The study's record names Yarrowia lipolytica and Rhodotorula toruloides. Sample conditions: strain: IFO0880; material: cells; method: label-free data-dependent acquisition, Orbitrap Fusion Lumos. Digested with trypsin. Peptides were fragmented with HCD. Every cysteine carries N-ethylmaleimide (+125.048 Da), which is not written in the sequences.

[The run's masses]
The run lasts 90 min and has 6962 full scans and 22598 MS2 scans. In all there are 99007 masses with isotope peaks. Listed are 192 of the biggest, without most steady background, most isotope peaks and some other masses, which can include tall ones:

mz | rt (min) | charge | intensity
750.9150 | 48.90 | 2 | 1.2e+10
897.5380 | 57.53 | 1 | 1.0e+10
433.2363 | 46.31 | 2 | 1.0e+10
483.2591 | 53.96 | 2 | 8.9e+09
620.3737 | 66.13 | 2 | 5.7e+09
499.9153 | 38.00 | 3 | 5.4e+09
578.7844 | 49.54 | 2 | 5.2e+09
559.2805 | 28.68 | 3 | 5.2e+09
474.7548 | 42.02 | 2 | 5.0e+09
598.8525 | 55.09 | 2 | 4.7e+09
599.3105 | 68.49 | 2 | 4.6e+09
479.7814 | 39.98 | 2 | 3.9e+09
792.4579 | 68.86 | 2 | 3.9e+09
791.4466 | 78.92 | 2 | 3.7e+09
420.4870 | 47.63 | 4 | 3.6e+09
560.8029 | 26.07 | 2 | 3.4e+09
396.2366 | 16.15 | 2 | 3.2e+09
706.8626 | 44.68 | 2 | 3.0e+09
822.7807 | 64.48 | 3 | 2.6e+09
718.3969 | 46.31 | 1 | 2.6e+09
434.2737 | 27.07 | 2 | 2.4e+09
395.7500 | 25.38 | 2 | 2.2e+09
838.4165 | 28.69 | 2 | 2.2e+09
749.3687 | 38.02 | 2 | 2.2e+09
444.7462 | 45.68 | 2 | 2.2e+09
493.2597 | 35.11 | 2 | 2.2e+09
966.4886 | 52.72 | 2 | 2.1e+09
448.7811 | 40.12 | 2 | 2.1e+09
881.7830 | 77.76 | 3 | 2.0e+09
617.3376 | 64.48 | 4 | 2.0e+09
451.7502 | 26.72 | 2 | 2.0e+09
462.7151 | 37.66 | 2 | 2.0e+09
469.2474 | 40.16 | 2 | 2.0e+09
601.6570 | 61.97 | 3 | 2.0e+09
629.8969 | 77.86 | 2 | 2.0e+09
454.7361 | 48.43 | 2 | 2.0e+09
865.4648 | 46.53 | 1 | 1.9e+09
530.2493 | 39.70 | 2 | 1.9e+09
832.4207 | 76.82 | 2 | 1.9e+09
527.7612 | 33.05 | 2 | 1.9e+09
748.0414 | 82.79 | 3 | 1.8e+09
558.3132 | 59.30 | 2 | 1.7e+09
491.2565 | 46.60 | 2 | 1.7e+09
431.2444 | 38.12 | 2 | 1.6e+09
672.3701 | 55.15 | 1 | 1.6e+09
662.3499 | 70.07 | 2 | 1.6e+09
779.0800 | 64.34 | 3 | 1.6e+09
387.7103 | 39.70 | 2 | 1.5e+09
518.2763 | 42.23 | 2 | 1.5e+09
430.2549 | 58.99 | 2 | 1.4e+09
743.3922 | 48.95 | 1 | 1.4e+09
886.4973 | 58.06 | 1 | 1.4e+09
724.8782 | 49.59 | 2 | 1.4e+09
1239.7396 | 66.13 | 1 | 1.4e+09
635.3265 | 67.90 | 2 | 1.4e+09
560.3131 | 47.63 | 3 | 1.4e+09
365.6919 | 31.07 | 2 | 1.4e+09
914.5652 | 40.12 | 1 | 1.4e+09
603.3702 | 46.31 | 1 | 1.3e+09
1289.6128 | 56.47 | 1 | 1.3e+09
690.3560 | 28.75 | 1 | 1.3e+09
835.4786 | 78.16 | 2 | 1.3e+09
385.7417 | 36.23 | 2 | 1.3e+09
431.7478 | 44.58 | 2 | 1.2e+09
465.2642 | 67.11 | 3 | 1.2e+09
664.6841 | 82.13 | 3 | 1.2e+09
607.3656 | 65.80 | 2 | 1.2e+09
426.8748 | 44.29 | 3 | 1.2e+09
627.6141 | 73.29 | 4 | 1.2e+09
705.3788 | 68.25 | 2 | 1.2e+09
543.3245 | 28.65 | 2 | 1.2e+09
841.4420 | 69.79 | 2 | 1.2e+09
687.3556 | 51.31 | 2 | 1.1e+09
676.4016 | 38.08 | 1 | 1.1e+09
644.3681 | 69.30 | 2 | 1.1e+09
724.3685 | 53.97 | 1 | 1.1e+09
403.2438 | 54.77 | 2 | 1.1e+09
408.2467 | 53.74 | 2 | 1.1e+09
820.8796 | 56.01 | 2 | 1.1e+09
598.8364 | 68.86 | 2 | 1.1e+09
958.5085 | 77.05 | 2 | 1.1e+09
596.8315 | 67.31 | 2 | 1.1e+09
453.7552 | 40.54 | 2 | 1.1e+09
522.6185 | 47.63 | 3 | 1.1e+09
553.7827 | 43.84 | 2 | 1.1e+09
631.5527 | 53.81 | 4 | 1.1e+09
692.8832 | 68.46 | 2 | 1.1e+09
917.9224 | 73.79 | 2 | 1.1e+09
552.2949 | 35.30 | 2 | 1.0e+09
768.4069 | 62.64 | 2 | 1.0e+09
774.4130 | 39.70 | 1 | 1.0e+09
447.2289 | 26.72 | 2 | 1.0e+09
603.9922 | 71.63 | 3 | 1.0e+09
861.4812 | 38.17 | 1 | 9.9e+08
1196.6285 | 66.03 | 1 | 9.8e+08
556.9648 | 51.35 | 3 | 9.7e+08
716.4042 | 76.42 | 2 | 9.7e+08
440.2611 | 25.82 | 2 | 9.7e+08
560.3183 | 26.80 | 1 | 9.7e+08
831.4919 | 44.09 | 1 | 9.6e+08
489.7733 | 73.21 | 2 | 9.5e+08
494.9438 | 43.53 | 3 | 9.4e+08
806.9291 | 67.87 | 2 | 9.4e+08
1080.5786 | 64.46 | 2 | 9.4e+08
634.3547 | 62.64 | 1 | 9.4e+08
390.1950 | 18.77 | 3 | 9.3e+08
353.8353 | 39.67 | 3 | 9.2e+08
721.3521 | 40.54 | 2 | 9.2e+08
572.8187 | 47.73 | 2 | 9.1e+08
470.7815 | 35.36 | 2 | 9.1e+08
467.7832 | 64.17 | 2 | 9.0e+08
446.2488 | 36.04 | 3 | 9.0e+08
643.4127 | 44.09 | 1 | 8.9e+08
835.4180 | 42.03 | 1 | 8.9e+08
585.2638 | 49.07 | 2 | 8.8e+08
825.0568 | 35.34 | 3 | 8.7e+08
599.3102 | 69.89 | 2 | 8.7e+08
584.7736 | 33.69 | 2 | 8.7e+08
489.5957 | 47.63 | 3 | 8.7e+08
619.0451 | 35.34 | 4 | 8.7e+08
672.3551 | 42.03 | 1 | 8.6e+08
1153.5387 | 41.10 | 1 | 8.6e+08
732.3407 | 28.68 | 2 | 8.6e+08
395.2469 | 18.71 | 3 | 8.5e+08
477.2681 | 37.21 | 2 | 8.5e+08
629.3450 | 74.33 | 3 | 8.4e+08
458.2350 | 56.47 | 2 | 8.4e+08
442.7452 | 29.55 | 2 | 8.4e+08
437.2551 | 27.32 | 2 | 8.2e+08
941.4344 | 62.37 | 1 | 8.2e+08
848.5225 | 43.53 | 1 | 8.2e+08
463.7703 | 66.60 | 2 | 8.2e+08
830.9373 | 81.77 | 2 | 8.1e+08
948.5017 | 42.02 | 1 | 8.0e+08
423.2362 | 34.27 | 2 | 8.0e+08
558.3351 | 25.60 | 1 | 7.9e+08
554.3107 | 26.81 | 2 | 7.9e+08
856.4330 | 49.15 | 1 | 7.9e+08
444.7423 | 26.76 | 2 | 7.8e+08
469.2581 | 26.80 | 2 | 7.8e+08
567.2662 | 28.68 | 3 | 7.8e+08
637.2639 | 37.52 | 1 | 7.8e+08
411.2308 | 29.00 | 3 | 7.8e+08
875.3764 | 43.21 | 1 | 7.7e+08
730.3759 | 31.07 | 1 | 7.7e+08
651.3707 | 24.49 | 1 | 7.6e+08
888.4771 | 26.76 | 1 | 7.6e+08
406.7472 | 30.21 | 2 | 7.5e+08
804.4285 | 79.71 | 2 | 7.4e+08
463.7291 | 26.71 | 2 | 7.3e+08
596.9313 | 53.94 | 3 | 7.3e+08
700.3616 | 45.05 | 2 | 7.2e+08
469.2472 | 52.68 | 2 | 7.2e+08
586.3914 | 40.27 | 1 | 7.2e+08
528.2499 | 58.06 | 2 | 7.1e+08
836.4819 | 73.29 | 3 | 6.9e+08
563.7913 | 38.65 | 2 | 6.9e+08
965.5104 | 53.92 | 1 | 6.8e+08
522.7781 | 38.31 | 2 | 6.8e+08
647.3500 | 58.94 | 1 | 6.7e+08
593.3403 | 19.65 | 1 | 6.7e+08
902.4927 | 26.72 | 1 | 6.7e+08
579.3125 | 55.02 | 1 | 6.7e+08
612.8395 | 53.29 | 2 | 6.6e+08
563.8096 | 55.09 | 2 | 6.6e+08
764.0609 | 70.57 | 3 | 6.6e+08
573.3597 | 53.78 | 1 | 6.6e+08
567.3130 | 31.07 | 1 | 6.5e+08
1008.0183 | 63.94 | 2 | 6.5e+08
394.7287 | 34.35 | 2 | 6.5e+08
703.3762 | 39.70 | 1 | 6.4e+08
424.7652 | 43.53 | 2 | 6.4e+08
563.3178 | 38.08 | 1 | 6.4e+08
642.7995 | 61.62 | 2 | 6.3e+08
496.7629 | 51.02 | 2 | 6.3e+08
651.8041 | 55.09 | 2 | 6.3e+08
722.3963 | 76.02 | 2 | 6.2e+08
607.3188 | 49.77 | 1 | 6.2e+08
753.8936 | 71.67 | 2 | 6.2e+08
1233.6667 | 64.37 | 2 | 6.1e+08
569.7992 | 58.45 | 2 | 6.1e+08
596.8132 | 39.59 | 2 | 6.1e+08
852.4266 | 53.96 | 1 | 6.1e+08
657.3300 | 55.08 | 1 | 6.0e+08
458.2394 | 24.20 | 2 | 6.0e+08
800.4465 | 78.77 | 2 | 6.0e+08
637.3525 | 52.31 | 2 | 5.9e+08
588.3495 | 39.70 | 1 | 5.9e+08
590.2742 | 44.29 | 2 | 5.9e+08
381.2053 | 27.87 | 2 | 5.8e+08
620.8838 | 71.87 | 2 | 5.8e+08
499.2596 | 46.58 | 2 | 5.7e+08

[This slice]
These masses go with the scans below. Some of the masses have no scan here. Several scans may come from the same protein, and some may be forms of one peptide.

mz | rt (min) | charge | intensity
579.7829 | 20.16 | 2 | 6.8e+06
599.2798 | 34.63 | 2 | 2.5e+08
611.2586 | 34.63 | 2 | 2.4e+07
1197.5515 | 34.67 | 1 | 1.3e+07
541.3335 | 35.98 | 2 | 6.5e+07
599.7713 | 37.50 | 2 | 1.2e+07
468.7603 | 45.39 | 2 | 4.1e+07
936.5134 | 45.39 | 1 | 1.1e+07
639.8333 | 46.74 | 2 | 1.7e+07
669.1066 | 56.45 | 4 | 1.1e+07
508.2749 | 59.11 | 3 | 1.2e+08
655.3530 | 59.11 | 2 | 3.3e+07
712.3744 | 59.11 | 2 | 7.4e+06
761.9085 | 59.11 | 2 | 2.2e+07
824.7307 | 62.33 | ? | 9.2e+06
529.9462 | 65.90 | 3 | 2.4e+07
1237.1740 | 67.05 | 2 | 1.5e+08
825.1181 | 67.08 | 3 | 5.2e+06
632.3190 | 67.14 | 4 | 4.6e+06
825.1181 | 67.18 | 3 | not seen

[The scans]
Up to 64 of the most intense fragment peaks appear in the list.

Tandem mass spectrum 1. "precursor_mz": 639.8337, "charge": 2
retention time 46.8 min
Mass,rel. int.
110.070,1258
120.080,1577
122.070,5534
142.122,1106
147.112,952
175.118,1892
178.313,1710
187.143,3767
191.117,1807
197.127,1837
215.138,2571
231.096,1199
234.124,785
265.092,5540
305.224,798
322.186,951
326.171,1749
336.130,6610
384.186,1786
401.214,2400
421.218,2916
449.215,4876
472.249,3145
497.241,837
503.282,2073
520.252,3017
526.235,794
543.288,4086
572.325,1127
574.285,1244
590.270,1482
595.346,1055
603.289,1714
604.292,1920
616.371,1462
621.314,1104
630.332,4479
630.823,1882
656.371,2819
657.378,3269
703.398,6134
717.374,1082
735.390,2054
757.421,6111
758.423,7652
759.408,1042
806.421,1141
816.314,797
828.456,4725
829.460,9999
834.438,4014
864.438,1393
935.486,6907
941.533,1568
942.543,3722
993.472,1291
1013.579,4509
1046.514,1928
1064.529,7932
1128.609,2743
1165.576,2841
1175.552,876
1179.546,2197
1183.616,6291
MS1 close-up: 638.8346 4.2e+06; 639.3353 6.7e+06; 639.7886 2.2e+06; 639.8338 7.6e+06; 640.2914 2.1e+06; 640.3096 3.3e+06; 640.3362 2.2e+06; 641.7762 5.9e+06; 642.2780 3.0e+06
Best candidate: LTETMSIEQVK 0.99
Protein: Fatty acid synthase subunit alpha (FGENESH: predicted gene_1.360, A0A0K3C4G6)
Identified fragments: 147.112 (y1), 503.282 (y4), 616.371 (y5), 703.398 (y6), 834.438 (y7), 935.486 (y8), 1064.529 (y9), 1165.576 (y10), 215.138 (b2), 1046.514 (y9-H2O), 574.285 (y10-H2O^2), 197.127 (b2-H2O), 326.171 (b3-H2O), 187.143 (a2), 630.823 (prec-H2O^2)

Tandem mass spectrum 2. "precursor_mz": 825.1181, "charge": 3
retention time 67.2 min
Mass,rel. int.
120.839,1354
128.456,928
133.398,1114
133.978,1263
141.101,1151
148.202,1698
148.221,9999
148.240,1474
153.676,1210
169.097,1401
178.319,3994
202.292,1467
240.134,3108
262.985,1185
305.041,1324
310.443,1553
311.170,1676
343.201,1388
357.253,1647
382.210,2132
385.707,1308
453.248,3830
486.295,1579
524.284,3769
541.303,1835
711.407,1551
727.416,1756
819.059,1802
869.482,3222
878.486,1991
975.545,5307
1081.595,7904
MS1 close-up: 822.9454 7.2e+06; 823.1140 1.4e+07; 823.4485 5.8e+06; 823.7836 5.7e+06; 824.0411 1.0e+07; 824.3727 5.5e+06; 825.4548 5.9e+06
Best candidate: AAPAAAAPPPPAPVAAAPAAAVADEPLK 0.90
Protein: Fatty acid synthase subunit alpha (FGENESH: predicted gene_1.360, A0A0K3C4G6)
Identified fragments: 357.253 (y3), 486.295 (y4), 1081.595 (y11), 541.303 (y11^2), 878.486 (y19^2), 975.545 (y21^2), 240.134 (b3), 311.170 (b4), 382.210 (b5), 453.248 (b6), 524.284 (b7), 869.482 (y19-H2O^2), 169.097 (internal AP)

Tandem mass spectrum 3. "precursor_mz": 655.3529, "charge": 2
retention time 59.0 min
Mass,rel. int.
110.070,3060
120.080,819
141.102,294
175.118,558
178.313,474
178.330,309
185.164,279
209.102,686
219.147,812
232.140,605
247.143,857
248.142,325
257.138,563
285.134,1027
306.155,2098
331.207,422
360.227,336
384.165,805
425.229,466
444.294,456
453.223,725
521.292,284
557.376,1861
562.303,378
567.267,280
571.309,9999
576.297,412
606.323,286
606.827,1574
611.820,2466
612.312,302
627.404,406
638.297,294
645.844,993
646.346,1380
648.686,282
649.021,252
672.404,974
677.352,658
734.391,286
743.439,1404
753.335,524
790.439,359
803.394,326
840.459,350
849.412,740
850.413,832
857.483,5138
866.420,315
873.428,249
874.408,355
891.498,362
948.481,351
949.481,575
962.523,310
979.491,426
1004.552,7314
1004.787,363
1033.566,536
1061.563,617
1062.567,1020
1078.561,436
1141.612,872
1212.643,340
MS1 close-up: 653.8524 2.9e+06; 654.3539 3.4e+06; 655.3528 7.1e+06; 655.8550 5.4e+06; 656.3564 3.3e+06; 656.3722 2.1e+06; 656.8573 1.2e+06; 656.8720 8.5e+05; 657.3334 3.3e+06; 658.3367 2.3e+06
Best candidate: PAHFNADLLVGR 0.99
Protein: Fatty acid synthase subunit alpha (FGENESH: predicted gene_1.360, A0A0K3C4G6)
Identified fragments: 175.118 (y1), 232.140 (y2), 331.207 (y3), 444.294 (y4), 557.376 (y5), 672.404 (y6), 743.439 (y7), 857.483 (y8), 1004.552 (y9), 1141.612 (y10), 571.309 (y10^2), 1212.643 (y11), 606.827 (y11^2), 306.155 (b3), 453.223 (b4), 567.267 (b5), 638.297 (b6), 753.335 (b7), 866.420 (b8), 979.491 (b9), 1078.561 (b10), 840.459 (y8-NH3), 562.303 (y10-H2O^2), 141.102 (a2), 425.229 (a4), 646.346 (prec-H2O^2), 209.102 (internal AH), 257.138 (internal HF-CO), 285.134 (internal HF), 110.070 (imm. H), 120.080 (imm. F)

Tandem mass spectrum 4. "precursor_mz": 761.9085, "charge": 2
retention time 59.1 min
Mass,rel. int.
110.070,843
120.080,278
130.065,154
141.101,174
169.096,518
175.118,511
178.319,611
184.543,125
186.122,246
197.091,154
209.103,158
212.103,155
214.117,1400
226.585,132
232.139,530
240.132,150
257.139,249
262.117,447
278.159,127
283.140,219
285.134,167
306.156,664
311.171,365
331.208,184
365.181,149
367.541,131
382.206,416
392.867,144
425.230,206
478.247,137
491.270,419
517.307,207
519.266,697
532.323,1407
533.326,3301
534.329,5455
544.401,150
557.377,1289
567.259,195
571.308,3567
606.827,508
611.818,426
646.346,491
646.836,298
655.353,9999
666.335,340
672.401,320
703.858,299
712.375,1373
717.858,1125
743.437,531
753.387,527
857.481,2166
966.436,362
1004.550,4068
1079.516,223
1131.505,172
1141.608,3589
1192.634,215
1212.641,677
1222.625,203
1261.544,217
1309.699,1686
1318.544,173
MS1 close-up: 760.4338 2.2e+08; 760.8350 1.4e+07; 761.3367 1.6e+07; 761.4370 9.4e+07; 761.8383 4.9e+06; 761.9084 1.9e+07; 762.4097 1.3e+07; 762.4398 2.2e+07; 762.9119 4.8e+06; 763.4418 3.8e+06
Compared with scan 3, this peptide measures about 213.11 Da heavier. The two peak together, so the shorter may have broken off the longer in the ion source. The peaks in common include that scan's y6, y7, y8, y9, y10, y10^2, y11 and y11^2. Moved by the same mass: that scan's b3 to 519.266 (b5 here), b4 to 666.335 (b6 here), b7 to 966.436 (b9 here), b8 to 1079.516 (b10 here).
Best candidate: VNPAHFNADLLVGR 0.99
Protein: Fatty acid synthase subunit alpha (FGENESH: predicted gene_1.360, A0A0K3C4G6)
Identified fragments: 175.118 (y1), 232.139 (y2), 331.208 (y3), 557.377 (y5), 672.401 (y6), 743.437 (y7), 857.481 (y8), 1004.550 (y9), 1141.608 (y10), 571.308 (y10^2), 1212.641 (y11), 606.827 (y11^2), 1309.699 (y12), 655.353 (y12^2), 712.375 (y13^2), 214.117 (b2), 311.171 (b3), 382.206 (b4), 519.266 (b5), 666.335 (b6), 966.436 (b9), 1079.516 (b10), 646.346 (b12^2), 646.836 (y12-NH3^2), 703.858 (y13-NH3^2), 197.091 (b2-NH3), 365.181 (b4-NH3), 186.122 (a2), 491.270 (a5), 753.387 (prec-NH3^2), 141.101 (internal PA-CO), 169.096 (internal PA), 209.103 (internal AH), 212.103 (internal NP), 257.139 (internal HF-CO), 262.117 (internal FN), 283.140 (internal NPA), 285.134 (internal HF), 306.156 (internal PAH), 110.070 (imm. H), 120.080 (imm. F)

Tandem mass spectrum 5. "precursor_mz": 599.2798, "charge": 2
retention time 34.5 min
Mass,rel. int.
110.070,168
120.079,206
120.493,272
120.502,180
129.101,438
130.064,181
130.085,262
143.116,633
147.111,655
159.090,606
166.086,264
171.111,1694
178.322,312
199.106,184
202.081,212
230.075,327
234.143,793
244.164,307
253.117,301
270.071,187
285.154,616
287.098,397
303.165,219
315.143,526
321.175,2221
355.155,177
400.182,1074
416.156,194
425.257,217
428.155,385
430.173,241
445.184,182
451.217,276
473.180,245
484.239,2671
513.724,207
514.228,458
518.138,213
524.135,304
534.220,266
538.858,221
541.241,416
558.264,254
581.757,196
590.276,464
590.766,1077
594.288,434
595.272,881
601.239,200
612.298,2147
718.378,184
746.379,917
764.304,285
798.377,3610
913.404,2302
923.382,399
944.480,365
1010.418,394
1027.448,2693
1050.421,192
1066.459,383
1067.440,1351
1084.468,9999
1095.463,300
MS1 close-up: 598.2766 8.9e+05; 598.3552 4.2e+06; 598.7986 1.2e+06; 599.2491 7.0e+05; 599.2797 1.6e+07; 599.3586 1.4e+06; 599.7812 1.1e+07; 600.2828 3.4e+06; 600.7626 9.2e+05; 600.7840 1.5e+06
Best candidate: IGNDWQYSSK 0.99
Protein: Fatty acid synthase subunit alpha (FGENESH: predicted gene_1.360, A0A0K3C4G6)
Identified fragments: 147.111 (y1), 234.143 (y2), 321.175 (y3), 484.239 (y4), 612.298 (y5), 798.377 (y6), 913.404 (y7), 1027.448 (y8), 514.228 (y8^2), 1084.468 (y9), 171.111 (b2), 285.154 (b3), 400.182 (b4), 129.101 (y1-H2O), 130.085 (y1-NH3), 303.165 (y3-H2O), 594.288 (y5-H2O), 595.272 (y5-NH3), 1010.418 (y8-NH3), 1066.459 (y9-H2O), 1067.440 (y9-NH3), 534.220 (y9-NH3^2), 143.116 (a2), 590.276 (prec-H2O^2), 590.766 (prec-NH3^2), 202.081 (internal ND-CO), 230.075 (internal ND), 287.098 (internal GND), 315.143 (internal WQ), 416.156 (internal NDW), 430.173 (internal DWQ), 473.180 (internal GNDW), 159.090 (imm. W)

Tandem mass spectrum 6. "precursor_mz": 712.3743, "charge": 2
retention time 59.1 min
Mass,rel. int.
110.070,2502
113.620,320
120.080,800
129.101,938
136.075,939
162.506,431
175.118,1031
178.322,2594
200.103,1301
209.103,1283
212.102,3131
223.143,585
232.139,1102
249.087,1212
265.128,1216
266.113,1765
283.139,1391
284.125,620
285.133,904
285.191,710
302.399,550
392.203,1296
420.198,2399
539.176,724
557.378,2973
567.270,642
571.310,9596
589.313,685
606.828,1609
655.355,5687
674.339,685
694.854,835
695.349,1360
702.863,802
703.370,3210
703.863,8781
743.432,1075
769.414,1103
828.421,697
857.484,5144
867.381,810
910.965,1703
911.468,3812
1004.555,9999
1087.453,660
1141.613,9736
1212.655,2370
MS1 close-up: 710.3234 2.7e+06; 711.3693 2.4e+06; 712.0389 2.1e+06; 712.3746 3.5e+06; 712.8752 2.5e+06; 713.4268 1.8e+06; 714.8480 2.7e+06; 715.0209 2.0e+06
Against scan 4, the neutral mass is about 99.07 Da lighter. The two peak together, so the shorter may have broken off the longer in the ion source. Recurring here: scan 4's y7, y8, y9, y10, y10^2, y11, y11^2 and y12^2. Shifted by that mass: scan 4's b3 to 212.102 (b2 here), b4 to 283.139 (b3 here), b5 to 420.198 (b4 here), b6 to 567.270 (b5 here), b9 to 867.381 (b8 here).
Best candidate: NPAHFNADLLVGR 0.99
Protein: Fatty acid synthase subunit alpha (FGENESH: predicted gene_1.360, A0A0K3C4G6)
Identified fragments: 175.118 (y1), 232.139 (y2), 557.378 (y5), 743.432 (y7), 857.484 (y8), 1004.555 (y9), 1141.613 (y10), 571.310 (y10^2), 1212.655 (y11), 606.828 (y11^2), 655.355 (y12^2), 212.102 (b2), 283.139 (b3), 420.198 (b4), 567.270 (b5), 867.381 (b8), 265.128 (b3-H2O), 266.113 (b3-NH3), 392.203 (a4), 703.370 (prec-H2O^2), 703.863 (prec-NH3^2), 209.103 (internal AH), 285.133 (internal HF), 110.070 (imm. H), 120.080 (imm. F)

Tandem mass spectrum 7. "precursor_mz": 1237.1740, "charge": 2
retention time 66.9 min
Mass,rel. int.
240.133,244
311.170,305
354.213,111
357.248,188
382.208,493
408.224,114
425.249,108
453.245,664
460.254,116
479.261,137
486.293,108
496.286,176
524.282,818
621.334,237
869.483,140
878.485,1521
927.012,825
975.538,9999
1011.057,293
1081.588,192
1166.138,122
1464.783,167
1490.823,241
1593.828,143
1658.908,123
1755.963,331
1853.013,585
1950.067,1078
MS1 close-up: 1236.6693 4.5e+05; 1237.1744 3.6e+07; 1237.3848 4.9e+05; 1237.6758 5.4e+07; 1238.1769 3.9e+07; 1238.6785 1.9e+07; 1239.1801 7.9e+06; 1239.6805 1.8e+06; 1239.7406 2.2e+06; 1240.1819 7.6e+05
Same neutral mass as scan 2, in a different charge state and at about the same time. The peaks in common include that scan's b5, b6, b7, y3, y4, y11, y19^2 and y21^2.
Best candidate: AAPAAAAPPPPAPVAAAPAAAVADEPLK 0.90
Protein: Fatty acid synthase subunit alpha (FGENESH: predicted gene_1.360, A0A0K3C4G6)
Identified fragments: 357.248 (y3), 486.293 (y4), 1081.588 (y11), 1490.823 (y16), 1658.908 (y18), 1755.963 (y19), 878.485 (y19^2), 1853.013 (y20), 927.012 (y20^2), 1950.067 (y21), 975.538 (y21^2), 1011.057 (y22^2), 1166.138 (y26^2), 240.133 (b3), 311.170 (b4), 382.208 (b5), 453.245 (b6), 524.282 (b7), 621.334 (b8), 869.483 (y19-H2O^2), 354.213 (a5), 425.249 (a6), 496.286 (a7), 460.254 (internal PPPPA), 479.261 (internal PAAAAP)

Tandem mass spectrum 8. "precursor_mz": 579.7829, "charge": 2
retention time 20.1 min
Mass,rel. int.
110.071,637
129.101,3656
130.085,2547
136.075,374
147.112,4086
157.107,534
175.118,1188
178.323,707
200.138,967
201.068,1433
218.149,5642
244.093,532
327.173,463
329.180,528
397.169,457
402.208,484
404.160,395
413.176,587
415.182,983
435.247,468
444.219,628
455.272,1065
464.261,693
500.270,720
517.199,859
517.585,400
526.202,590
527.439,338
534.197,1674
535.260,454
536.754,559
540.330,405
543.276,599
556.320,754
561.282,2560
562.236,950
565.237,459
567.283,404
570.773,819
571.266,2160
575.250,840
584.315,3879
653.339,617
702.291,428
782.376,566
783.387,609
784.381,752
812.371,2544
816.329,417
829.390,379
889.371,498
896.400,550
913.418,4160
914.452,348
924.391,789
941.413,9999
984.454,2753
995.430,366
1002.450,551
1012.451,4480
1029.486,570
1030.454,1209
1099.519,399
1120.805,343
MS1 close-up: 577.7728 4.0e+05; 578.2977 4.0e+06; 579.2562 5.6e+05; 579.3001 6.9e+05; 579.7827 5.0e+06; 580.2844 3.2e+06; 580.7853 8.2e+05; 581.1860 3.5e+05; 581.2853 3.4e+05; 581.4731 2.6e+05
Best candidate: RLANECEAK 0.99
Protein: Fatty acid synthase subunit alpha (FGENESH: predicted gene_1.360, A0A0K3C4G6)
Identified fragments: 147.112 (y1), 218.149 (y2), 575.250 (y4), 889.371 (y7), 1002.450 (y8), 455.272 (b4), 584.315 (b5), 812.371 (b6), 941.413 (b7), 1012.451 (b8), 129.101 (y1-H2O), 130.085 (y1-NH3), 200.138 (y2-H2O), 329.180 (y3-H2O), 567.283 (b5-NH3), 924.391 (b7-NH3), 995.430 (b8-NH3), 556.320 (a5), 784.381 (a6), 913.418 (a7), 984.454 (a8), 570.773 (prec-H2O^2), 571.266 (prec-NH3^2), 244.093 (internal NE)

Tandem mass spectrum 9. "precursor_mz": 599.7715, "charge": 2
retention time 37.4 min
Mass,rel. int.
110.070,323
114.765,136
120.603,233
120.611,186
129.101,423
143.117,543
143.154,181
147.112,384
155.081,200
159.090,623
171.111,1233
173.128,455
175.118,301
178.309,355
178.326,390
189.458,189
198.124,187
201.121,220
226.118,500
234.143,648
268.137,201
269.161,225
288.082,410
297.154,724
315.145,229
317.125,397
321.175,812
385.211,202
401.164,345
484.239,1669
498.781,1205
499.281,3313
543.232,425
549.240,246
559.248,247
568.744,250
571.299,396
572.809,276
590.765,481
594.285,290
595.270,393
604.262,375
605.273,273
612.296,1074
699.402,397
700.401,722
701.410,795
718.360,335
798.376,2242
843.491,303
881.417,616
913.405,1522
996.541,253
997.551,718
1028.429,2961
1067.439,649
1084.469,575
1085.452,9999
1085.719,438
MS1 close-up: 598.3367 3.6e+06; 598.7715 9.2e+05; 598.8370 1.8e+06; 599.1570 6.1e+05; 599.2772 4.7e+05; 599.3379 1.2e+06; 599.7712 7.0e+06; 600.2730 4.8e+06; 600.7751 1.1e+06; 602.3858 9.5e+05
Against scan 5, the neutral mass is about 0.98 Da heavier. Recurring here: that scan's b2, y1, y2, y3, y4, y5, y6 and y7. Shifted by that mass: scan 5's b4 to 401.164, y8 to 1028.429, y9 to 1085.452.
Best candidate: IGN(+0.98)DWQYSSK 0.99
Protein: Fatty acid synthase subunit alpha (FGENESH: predicted gene_1.360, A0A0K3C4G6)
Identified fragments: 147.112 (y1), 234.143 (y2), 321.175 (y3), 484.239 (y4), 612.296 (y5), 798.376 (y6), 913.405 (y7), 1028.429 (y8), 1085.452 (y9), 543.232 (y9^2), 171.111 (b2), 401.164 (b4), 129.101 (y1-H2O), 594.285 (y5-H2O), 595.270 (y5-NH3), 1067.439 (y9-H2O), 143.117 (a2), 590.765 (prec-H2O^2), 288.082 (internal GN(+0.98)D), 315.145 (internal WQ), 159.090 (imm. W)

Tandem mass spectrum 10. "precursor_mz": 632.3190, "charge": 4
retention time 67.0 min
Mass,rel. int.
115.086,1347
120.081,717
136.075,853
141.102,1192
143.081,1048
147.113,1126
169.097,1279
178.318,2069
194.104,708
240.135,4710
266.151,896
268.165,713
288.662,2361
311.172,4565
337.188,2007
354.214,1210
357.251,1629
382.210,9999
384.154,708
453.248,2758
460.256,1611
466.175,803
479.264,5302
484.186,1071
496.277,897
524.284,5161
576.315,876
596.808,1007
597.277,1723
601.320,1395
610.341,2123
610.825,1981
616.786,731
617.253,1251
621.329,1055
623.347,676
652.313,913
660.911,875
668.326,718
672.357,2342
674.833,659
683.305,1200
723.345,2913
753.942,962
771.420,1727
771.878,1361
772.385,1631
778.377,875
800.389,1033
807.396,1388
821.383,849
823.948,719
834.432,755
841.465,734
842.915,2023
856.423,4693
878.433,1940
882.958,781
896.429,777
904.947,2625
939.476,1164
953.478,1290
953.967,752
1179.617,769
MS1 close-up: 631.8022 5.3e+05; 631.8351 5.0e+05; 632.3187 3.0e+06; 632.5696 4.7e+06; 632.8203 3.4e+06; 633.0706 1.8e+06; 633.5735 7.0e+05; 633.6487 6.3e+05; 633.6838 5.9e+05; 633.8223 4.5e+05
Best candidate: no confident match

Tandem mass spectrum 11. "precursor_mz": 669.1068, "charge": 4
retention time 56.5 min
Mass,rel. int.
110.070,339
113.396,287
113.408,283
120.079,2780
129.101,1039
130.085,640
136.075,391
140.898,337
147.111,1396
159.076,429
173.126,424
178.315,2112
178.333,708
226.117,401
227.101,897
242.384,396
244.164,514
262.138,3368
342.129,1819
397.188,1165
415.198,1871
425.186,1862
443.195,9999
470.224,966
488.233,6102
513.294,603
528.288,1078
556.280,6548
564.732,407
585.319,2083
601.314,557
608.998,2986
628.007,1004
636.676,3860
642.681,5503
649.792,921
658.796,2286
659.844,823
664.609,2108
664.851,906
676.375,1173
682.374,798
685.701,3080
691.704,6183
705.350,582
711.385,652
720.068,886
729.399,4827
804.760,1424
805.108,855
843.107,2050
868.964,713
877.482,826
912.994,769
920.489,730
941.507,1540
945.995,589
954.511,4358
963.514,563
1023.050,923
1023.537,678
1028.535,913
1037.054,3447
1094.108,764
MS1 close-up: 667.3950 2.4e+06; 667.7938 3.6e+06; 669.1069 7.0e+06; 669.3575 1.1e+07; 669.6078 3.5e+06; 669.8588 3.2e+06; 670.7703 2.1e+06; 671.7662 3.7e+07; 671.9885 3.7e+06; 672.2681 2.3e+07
Best candidate: ARRPSSQFLRPAAVSEATFLPEDK 0.90
Protein: Fatty acid synthase subunit alpha (FGENESH: predicted gene_1.360, A0A0K3C4G6)
Identified fragments: 147.111 (y1), 262.138 (y2), 488.233 (y4), 601.314 (y5), 945.995 (y17^2), 513.294 (b14^3), 877.482 (b16^2), 585.319 (b16^3), 912.994 (b17^2), 608.998 (b17^3), 963.514 (b18^2), 642.681 (b18^3), 1037.054 (b19^2), 691.704 (b19^3), 729.399 (b20^3), 804.760 (b22^3), 843.107 (b23^3), 129.101 (y1-H2O), 130.085 (y1-NH3), 470.224 (y4-H2O), 711.385 (b13-NH3^2), 868.964 (b16-NH3^2), 954.511 (b18-H2O^2), 1028.535 (b19-NH3^2), 664.609 (prec-H2O^4), 664.851 (prec-NH3^4), 227.101 (internal PE), 342.129 (internal PED), 120.079 (imm. F)

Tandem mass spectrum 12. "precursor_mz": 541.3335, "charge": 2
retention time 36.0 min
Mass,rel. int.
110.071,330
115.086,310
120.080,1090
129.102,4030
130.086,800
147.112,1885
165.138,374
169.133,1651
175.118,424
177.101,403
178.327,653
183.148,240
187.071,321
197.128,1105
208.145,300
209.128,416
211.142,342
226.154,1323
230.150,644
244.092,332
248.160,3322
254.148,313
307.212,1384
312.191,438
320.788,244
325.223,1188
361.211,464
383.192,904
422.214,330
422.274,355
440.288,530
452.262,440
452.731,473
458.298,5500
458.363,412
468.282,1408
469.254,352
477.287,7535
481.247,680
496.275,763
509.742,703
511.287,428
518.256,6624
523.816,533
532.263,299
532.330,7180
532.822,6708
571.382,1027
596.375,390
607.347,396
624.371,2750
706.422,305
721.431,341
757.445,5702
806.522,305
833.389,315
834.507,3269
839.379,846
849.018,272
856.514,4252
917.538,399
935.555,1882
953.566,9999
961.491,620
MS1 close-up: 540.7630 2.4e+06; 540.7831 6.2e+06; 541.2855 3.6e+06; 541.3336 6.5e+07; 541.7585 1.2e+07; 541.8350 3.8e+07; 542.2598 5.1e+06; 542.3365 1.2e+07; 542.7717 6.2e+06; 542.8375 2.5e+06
Best candidate: KPVGEIPLTK 0.99
Protein: Fatty acid synthase subunit alpha (FGENESH: predicted gene_1.360, A0A0K3C4G6)
Identified fragments: 147.112 (y1), 248.160 (y2), 458.298 (y4), 571.382 (y5), 757.445 (y7), 856.514 (y8), 953.566 (y9), 477.287 (y9^2), 226.154 (b2), 325.223 (b3), 511.287 (b5), 624.371 (b6), 361.211 (b7^2), 834.507 (b8), 935.555 (b9), 468.282 (b9^2), 129.102 (y1-H2O), 130.086 (y1-NH3), 230.150 (y2-H2O), 440.288 (y4-H2O), 208.145 (b2-H2O), 209.128 (b2-NH3), 307.212 (b3-H2O), 607.347 (b6-NH3), 917.538 (b9-H2O), 596.375 (a6), 532.330 (prec-H2O^2), 532.822 (prec-NH3^2), 169.133 (internal PV-CO), 183.148 (internal IP-CO), 187.071 (internal GE), 197.128 (internal PV), 211.142 (internal IP), 254.148 (internal PVG), 312.191 (internal PLT), 383.192 (internal PVGE), 496.275 (internal PVGEI)

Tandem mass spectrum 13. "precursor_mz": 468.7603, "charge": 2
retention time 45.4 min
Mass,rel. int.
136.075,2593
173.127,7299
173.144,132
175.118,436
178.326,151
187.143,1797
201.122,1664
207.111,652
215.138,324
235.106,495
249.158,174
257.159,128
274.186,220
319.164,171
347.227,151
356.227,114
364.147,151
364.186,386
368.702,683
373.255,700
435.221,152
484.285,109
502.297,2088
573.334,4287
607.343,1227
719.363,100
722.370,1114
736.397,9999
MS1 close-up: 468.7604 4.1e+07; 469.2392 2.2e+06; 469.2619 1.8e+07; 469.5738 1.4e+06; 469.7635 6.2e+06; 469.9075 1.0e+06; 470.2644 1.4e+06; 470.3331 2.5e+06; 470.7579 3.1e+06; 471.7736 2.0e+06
Best candidate: SLYAEVVR 0.95
Protein: Fatty acid synthase subunit alpha (FGENESH: predicted gene_1.360, A0A0K3C4G6)
Identified fragments: 175.118 (y1), 274.186 (y2), 373.255 (y3), 502.297 (y4), 573.334 (y5), 736.397 (y6), 368.702 (y6^2), 201.122 (b2), 364.186 (b3), 435.221 (b4), 257.159 (y2-NH3), 356.227 (y3-NH3), 484.285 (y4-H2O), 719.363 (y6-NH3), 173.127 (a2), 207.111 (internal YA-CO), 235.106 (internal YA), 364.147 (internal YAE), 136.075 (imm. Y)

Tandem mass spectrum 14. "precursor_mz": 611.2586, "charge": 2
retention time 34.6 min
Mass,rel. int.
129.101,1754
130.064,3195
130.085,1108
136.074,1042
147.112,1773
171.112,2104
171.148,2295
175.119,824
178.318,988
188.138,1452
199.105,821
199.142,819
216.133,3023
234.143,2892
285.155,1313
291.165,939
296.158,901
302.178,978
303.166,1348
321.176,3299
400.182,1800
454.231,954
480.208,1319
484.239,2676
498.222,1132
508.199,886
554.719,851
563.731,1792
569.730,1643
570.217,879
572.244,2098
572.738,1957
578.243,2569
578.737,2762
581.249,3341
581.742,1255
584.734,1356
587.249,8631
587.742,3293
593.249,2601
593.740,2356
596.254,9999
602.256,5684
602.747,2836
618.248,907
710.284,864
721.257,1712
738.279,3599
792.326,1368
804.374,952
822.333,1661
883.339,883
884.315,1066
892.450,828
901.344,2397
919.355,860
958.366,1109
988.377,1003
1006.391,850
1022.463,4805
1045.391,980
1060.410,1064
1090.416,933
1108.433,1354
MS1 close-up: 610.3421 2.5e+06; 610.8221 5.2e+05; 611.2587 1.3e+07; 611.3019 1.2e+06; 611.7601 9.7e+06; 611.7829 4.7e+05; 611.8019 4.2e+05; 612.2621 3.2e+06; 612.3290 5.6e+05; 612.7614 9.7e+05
Best candidate: unidentified

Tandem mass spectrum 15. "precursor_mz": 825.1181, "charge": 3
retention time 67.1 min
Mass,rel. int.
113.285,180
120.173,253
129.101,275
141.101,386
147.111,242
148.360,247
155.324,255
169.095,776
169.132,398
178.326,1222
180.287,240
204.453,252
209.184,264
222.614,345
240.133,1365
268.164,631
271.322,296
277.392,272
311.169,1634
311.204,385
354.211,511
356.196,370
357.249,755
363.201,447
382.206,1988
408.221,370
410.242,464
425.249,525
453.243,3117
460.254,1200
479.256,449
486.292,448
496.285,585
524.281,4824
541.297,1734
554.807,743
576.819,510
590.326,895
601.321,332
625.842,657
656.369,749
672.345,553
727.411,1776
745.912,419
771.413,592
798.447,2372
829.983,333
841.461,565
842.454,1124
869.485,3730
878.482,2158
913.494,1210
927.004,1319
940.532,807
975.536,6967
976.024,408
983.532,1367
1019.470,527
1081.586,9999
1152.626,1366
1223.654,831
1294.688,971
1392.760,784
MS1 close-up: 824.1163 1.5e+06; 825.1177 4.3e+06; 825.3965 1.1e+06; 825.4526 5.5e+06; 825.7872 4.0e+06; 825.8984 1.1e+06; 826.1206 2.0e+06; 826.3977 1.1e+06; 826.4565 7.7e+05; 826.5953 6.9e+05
Same precursor as scan 2 and at about the same time. Recurring here: that scan's b6, b7, y3, y4, y11, y11^2, y19^2 and y21^2.
Best candidate: AAPAAAAPPPPAPVAAAPAAAVADEPLK 0.99
Protein: Fatty acid synthase subunit alpha (FGENESH: predicted gene_1.360, A0A0K3C4G6)
Identified fragments: 147.111 (y1), 357.249 (y3), 486.292 (y4), 601.321 (y5), 672.345 (y6), 771.413 (y7), 842.454 (y8), 913.494 (y9), 1081.586 (y11), 541.297 (y11^2), 1152.626 (y12), 576.819 (y12^2), 1223.654 (y13), 1294.688 (y14), 745.912 (y16^2), 878.482 (y19^2), 927.004 (y20^2), 975.536 (y21^2), 240.133 (b3), 311.169 (b4), 382.206 (b5), 453.243 (b6), 524.281 (b7), 983.532 (b12), 1392.760 (b17), 129.101 (y1-H2O), 869.485 (y19-H2O^2), 354.211 (a5), 425.249 (a6), 496.285 (a7), 141.101 (internal AP-CO), 169.095 (internal AP), 268.164 (internal APV), 363.201 (internal APPP), 460.254 (internal PPPPA), 479.256 (internal PAAAAP)

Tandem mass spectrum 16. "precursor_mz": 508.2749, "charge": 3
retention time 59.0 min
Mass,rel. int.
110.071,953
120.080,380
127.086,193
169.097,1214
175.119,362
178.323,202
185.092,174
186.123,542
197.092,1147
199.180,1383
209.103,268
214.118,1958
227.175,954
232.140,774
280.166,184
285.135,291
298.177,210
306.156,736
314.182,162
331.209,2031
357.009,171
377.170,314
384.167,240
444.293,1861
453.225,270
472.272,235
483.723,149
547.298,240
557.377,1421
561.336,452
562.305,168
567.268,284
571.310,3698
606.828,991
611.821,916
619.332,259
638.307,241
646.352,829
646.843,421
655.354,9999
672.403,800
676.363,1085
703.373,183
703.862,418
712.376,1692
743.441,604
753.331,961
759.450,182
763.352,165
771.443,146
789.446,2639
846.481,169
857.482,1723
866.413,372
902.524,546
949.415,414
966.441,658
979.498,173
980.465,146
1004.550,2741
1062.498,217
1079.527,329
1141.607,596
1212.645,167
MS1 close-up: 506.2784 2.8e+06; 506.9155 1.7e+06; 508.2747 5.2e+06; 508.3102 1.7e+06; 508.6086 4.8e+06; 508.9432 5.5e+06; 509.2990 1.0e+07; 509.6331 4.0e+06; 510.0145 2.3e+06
Same neutral mass as scan 4, at another charge and at about the same time. Recurring here: scan 4's y8, y9, y10, y10^2, y11, y11^2, y12^2 and y13^2.
Best candidate: VNPAHFNADLLVGR 0.99
Protein: Fatty acid synthase subunit alpha (FGENESH: predicted gene_1.360, A0A0K3C4G6)
Identified fragments: 175.119 (y1), 232.140 (y2), 331.209 (y3), 444.293 (y4), 557.377 (y5), 672.403 (y6), 743.441 (y7), 857.482 (y8), 1004.550 (y9), 1141.607 (y10), 571.310 (y10^2), 1212.645 (y11), 606.828 (y11^2), 655.354 (y12^2), 712.376 (y13^2), 214.118 (b2), 966.441 (b9), 483.723 (b9^2), 1079.527 (b10), 314.182 (y3-NH3), 562.305 (y10-H2O^2), 646.843 (y12-NH3^2), 703.373 (y13-H2O^2), 703.862 (y13-NH3^2), 197.092 (b2-NH3), 763.352 (b7-NH3), 949.415 (b9-NH3), 1062.498 (b10-NH3), 186.123 (a2), 169.097 (internal PA), 199.180 (internal LL-CO), 209.103 (internal AH), 227.175 (internal LL), 285.135 (internal HF), 306.156 (internal PAH), 453.225 (internal PAHF), 567.268 (internal PAHFN), 638.307 (internal PAHFNA), 110.071 (imm. H), 120.080 (imm. F)

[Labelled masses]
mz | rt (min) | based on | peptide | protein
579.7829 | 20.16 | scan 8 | RLANECEAK | Fatty acid synthase subunit alpha (A0A0K3C4G6)
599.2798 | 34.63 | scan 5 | IGNDWQYSSK | Fatty acid synthase subunit alpha (A0A0K3C4G6)
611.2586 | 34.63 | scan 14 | unlabelled | -
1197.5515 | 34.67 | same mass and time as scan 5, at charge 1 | IGNDWQYSSK | Fatty acid synthase subunit alpha (A0A0K3C4G6)
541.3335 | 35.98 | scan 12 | KPVGEIPLTK | Fatty acid synthase subunit alpha (A0A0K3C4G6)
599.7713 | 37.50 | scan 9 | IGN(+0.98)DWQYSSK | Fatty acid synthase subunit alpha (A0A0K3C4G6)
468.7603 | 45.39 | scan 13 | SLYAEVVR | Fatty acid synthase subunit alpha (A0A0K3C4G6)
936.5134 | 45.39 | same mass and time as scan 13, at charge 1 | SLYAEVVR | Fatty acid synthase subunit alpha (A0A0K3C4G6)
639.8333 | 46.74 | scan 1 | LTETMSIEQVK | Fatty acid synthase subunit alpha (A0A0K3C4G6)
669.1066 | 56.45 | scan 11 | ARRPSSQFLRPAAVSEATFLPEDK | Fatty acid synthase subunit alpha (A0A0K3C4G6)
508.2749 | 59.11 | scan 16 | VNPAHFNADLLVGR | Fatty acid synthase subunit alpha (A0A0K3C4G6)
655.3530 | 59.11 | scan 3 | PAHFNADLLVGR | Fatty acid synthase subunit alpha (A0A0K3C4G6)
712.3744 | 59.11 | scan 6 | NPAHFNADLLVGR | Fatty acid synthase subunit alpha (A0A0K3C4G6)
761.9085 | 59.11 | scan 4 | VNPAHFNADLLVGR | Fatty acid synthase subunit alpha (A0A0K3C4G6)
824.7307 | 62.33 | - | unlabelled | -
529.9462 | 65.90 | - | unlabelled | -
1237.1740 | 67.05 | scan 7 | AAPAAAAPPPPAPVAAAPAAAVADEPLK | Fatty acid synthase subunit alpha (A0A0K3C4G6)
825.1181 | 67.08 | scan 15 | AAPAAAAPPPPAPVAAAPAAAVADEPLK | Fatty acid synthase subunit alpha (A0A0K3C4G6)
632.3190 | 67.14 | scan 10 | unlabelled | -
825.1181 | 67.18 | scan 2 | AAPAAAAPPPPAPVAAAPAAAVADEPLK | Fatty acid synthase subunit alpha (A0A0K3C4G6)

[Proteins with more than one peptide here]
- Scans 1, 2, 3, 4, 5, 6, 7, 8, 9, 11, 12, 13, 15 and 16: 10 peptides of Fatty acid synthase subunit alpha (FGENESH: predicted gene_1.360, A0A0K3C4G6). These scans cover residues 760-770, 832-845, 1001-1028, 1043-1052, 1158-1166, 1642-1649, 1667-1690 and 1700-1709 of its 2928 residues.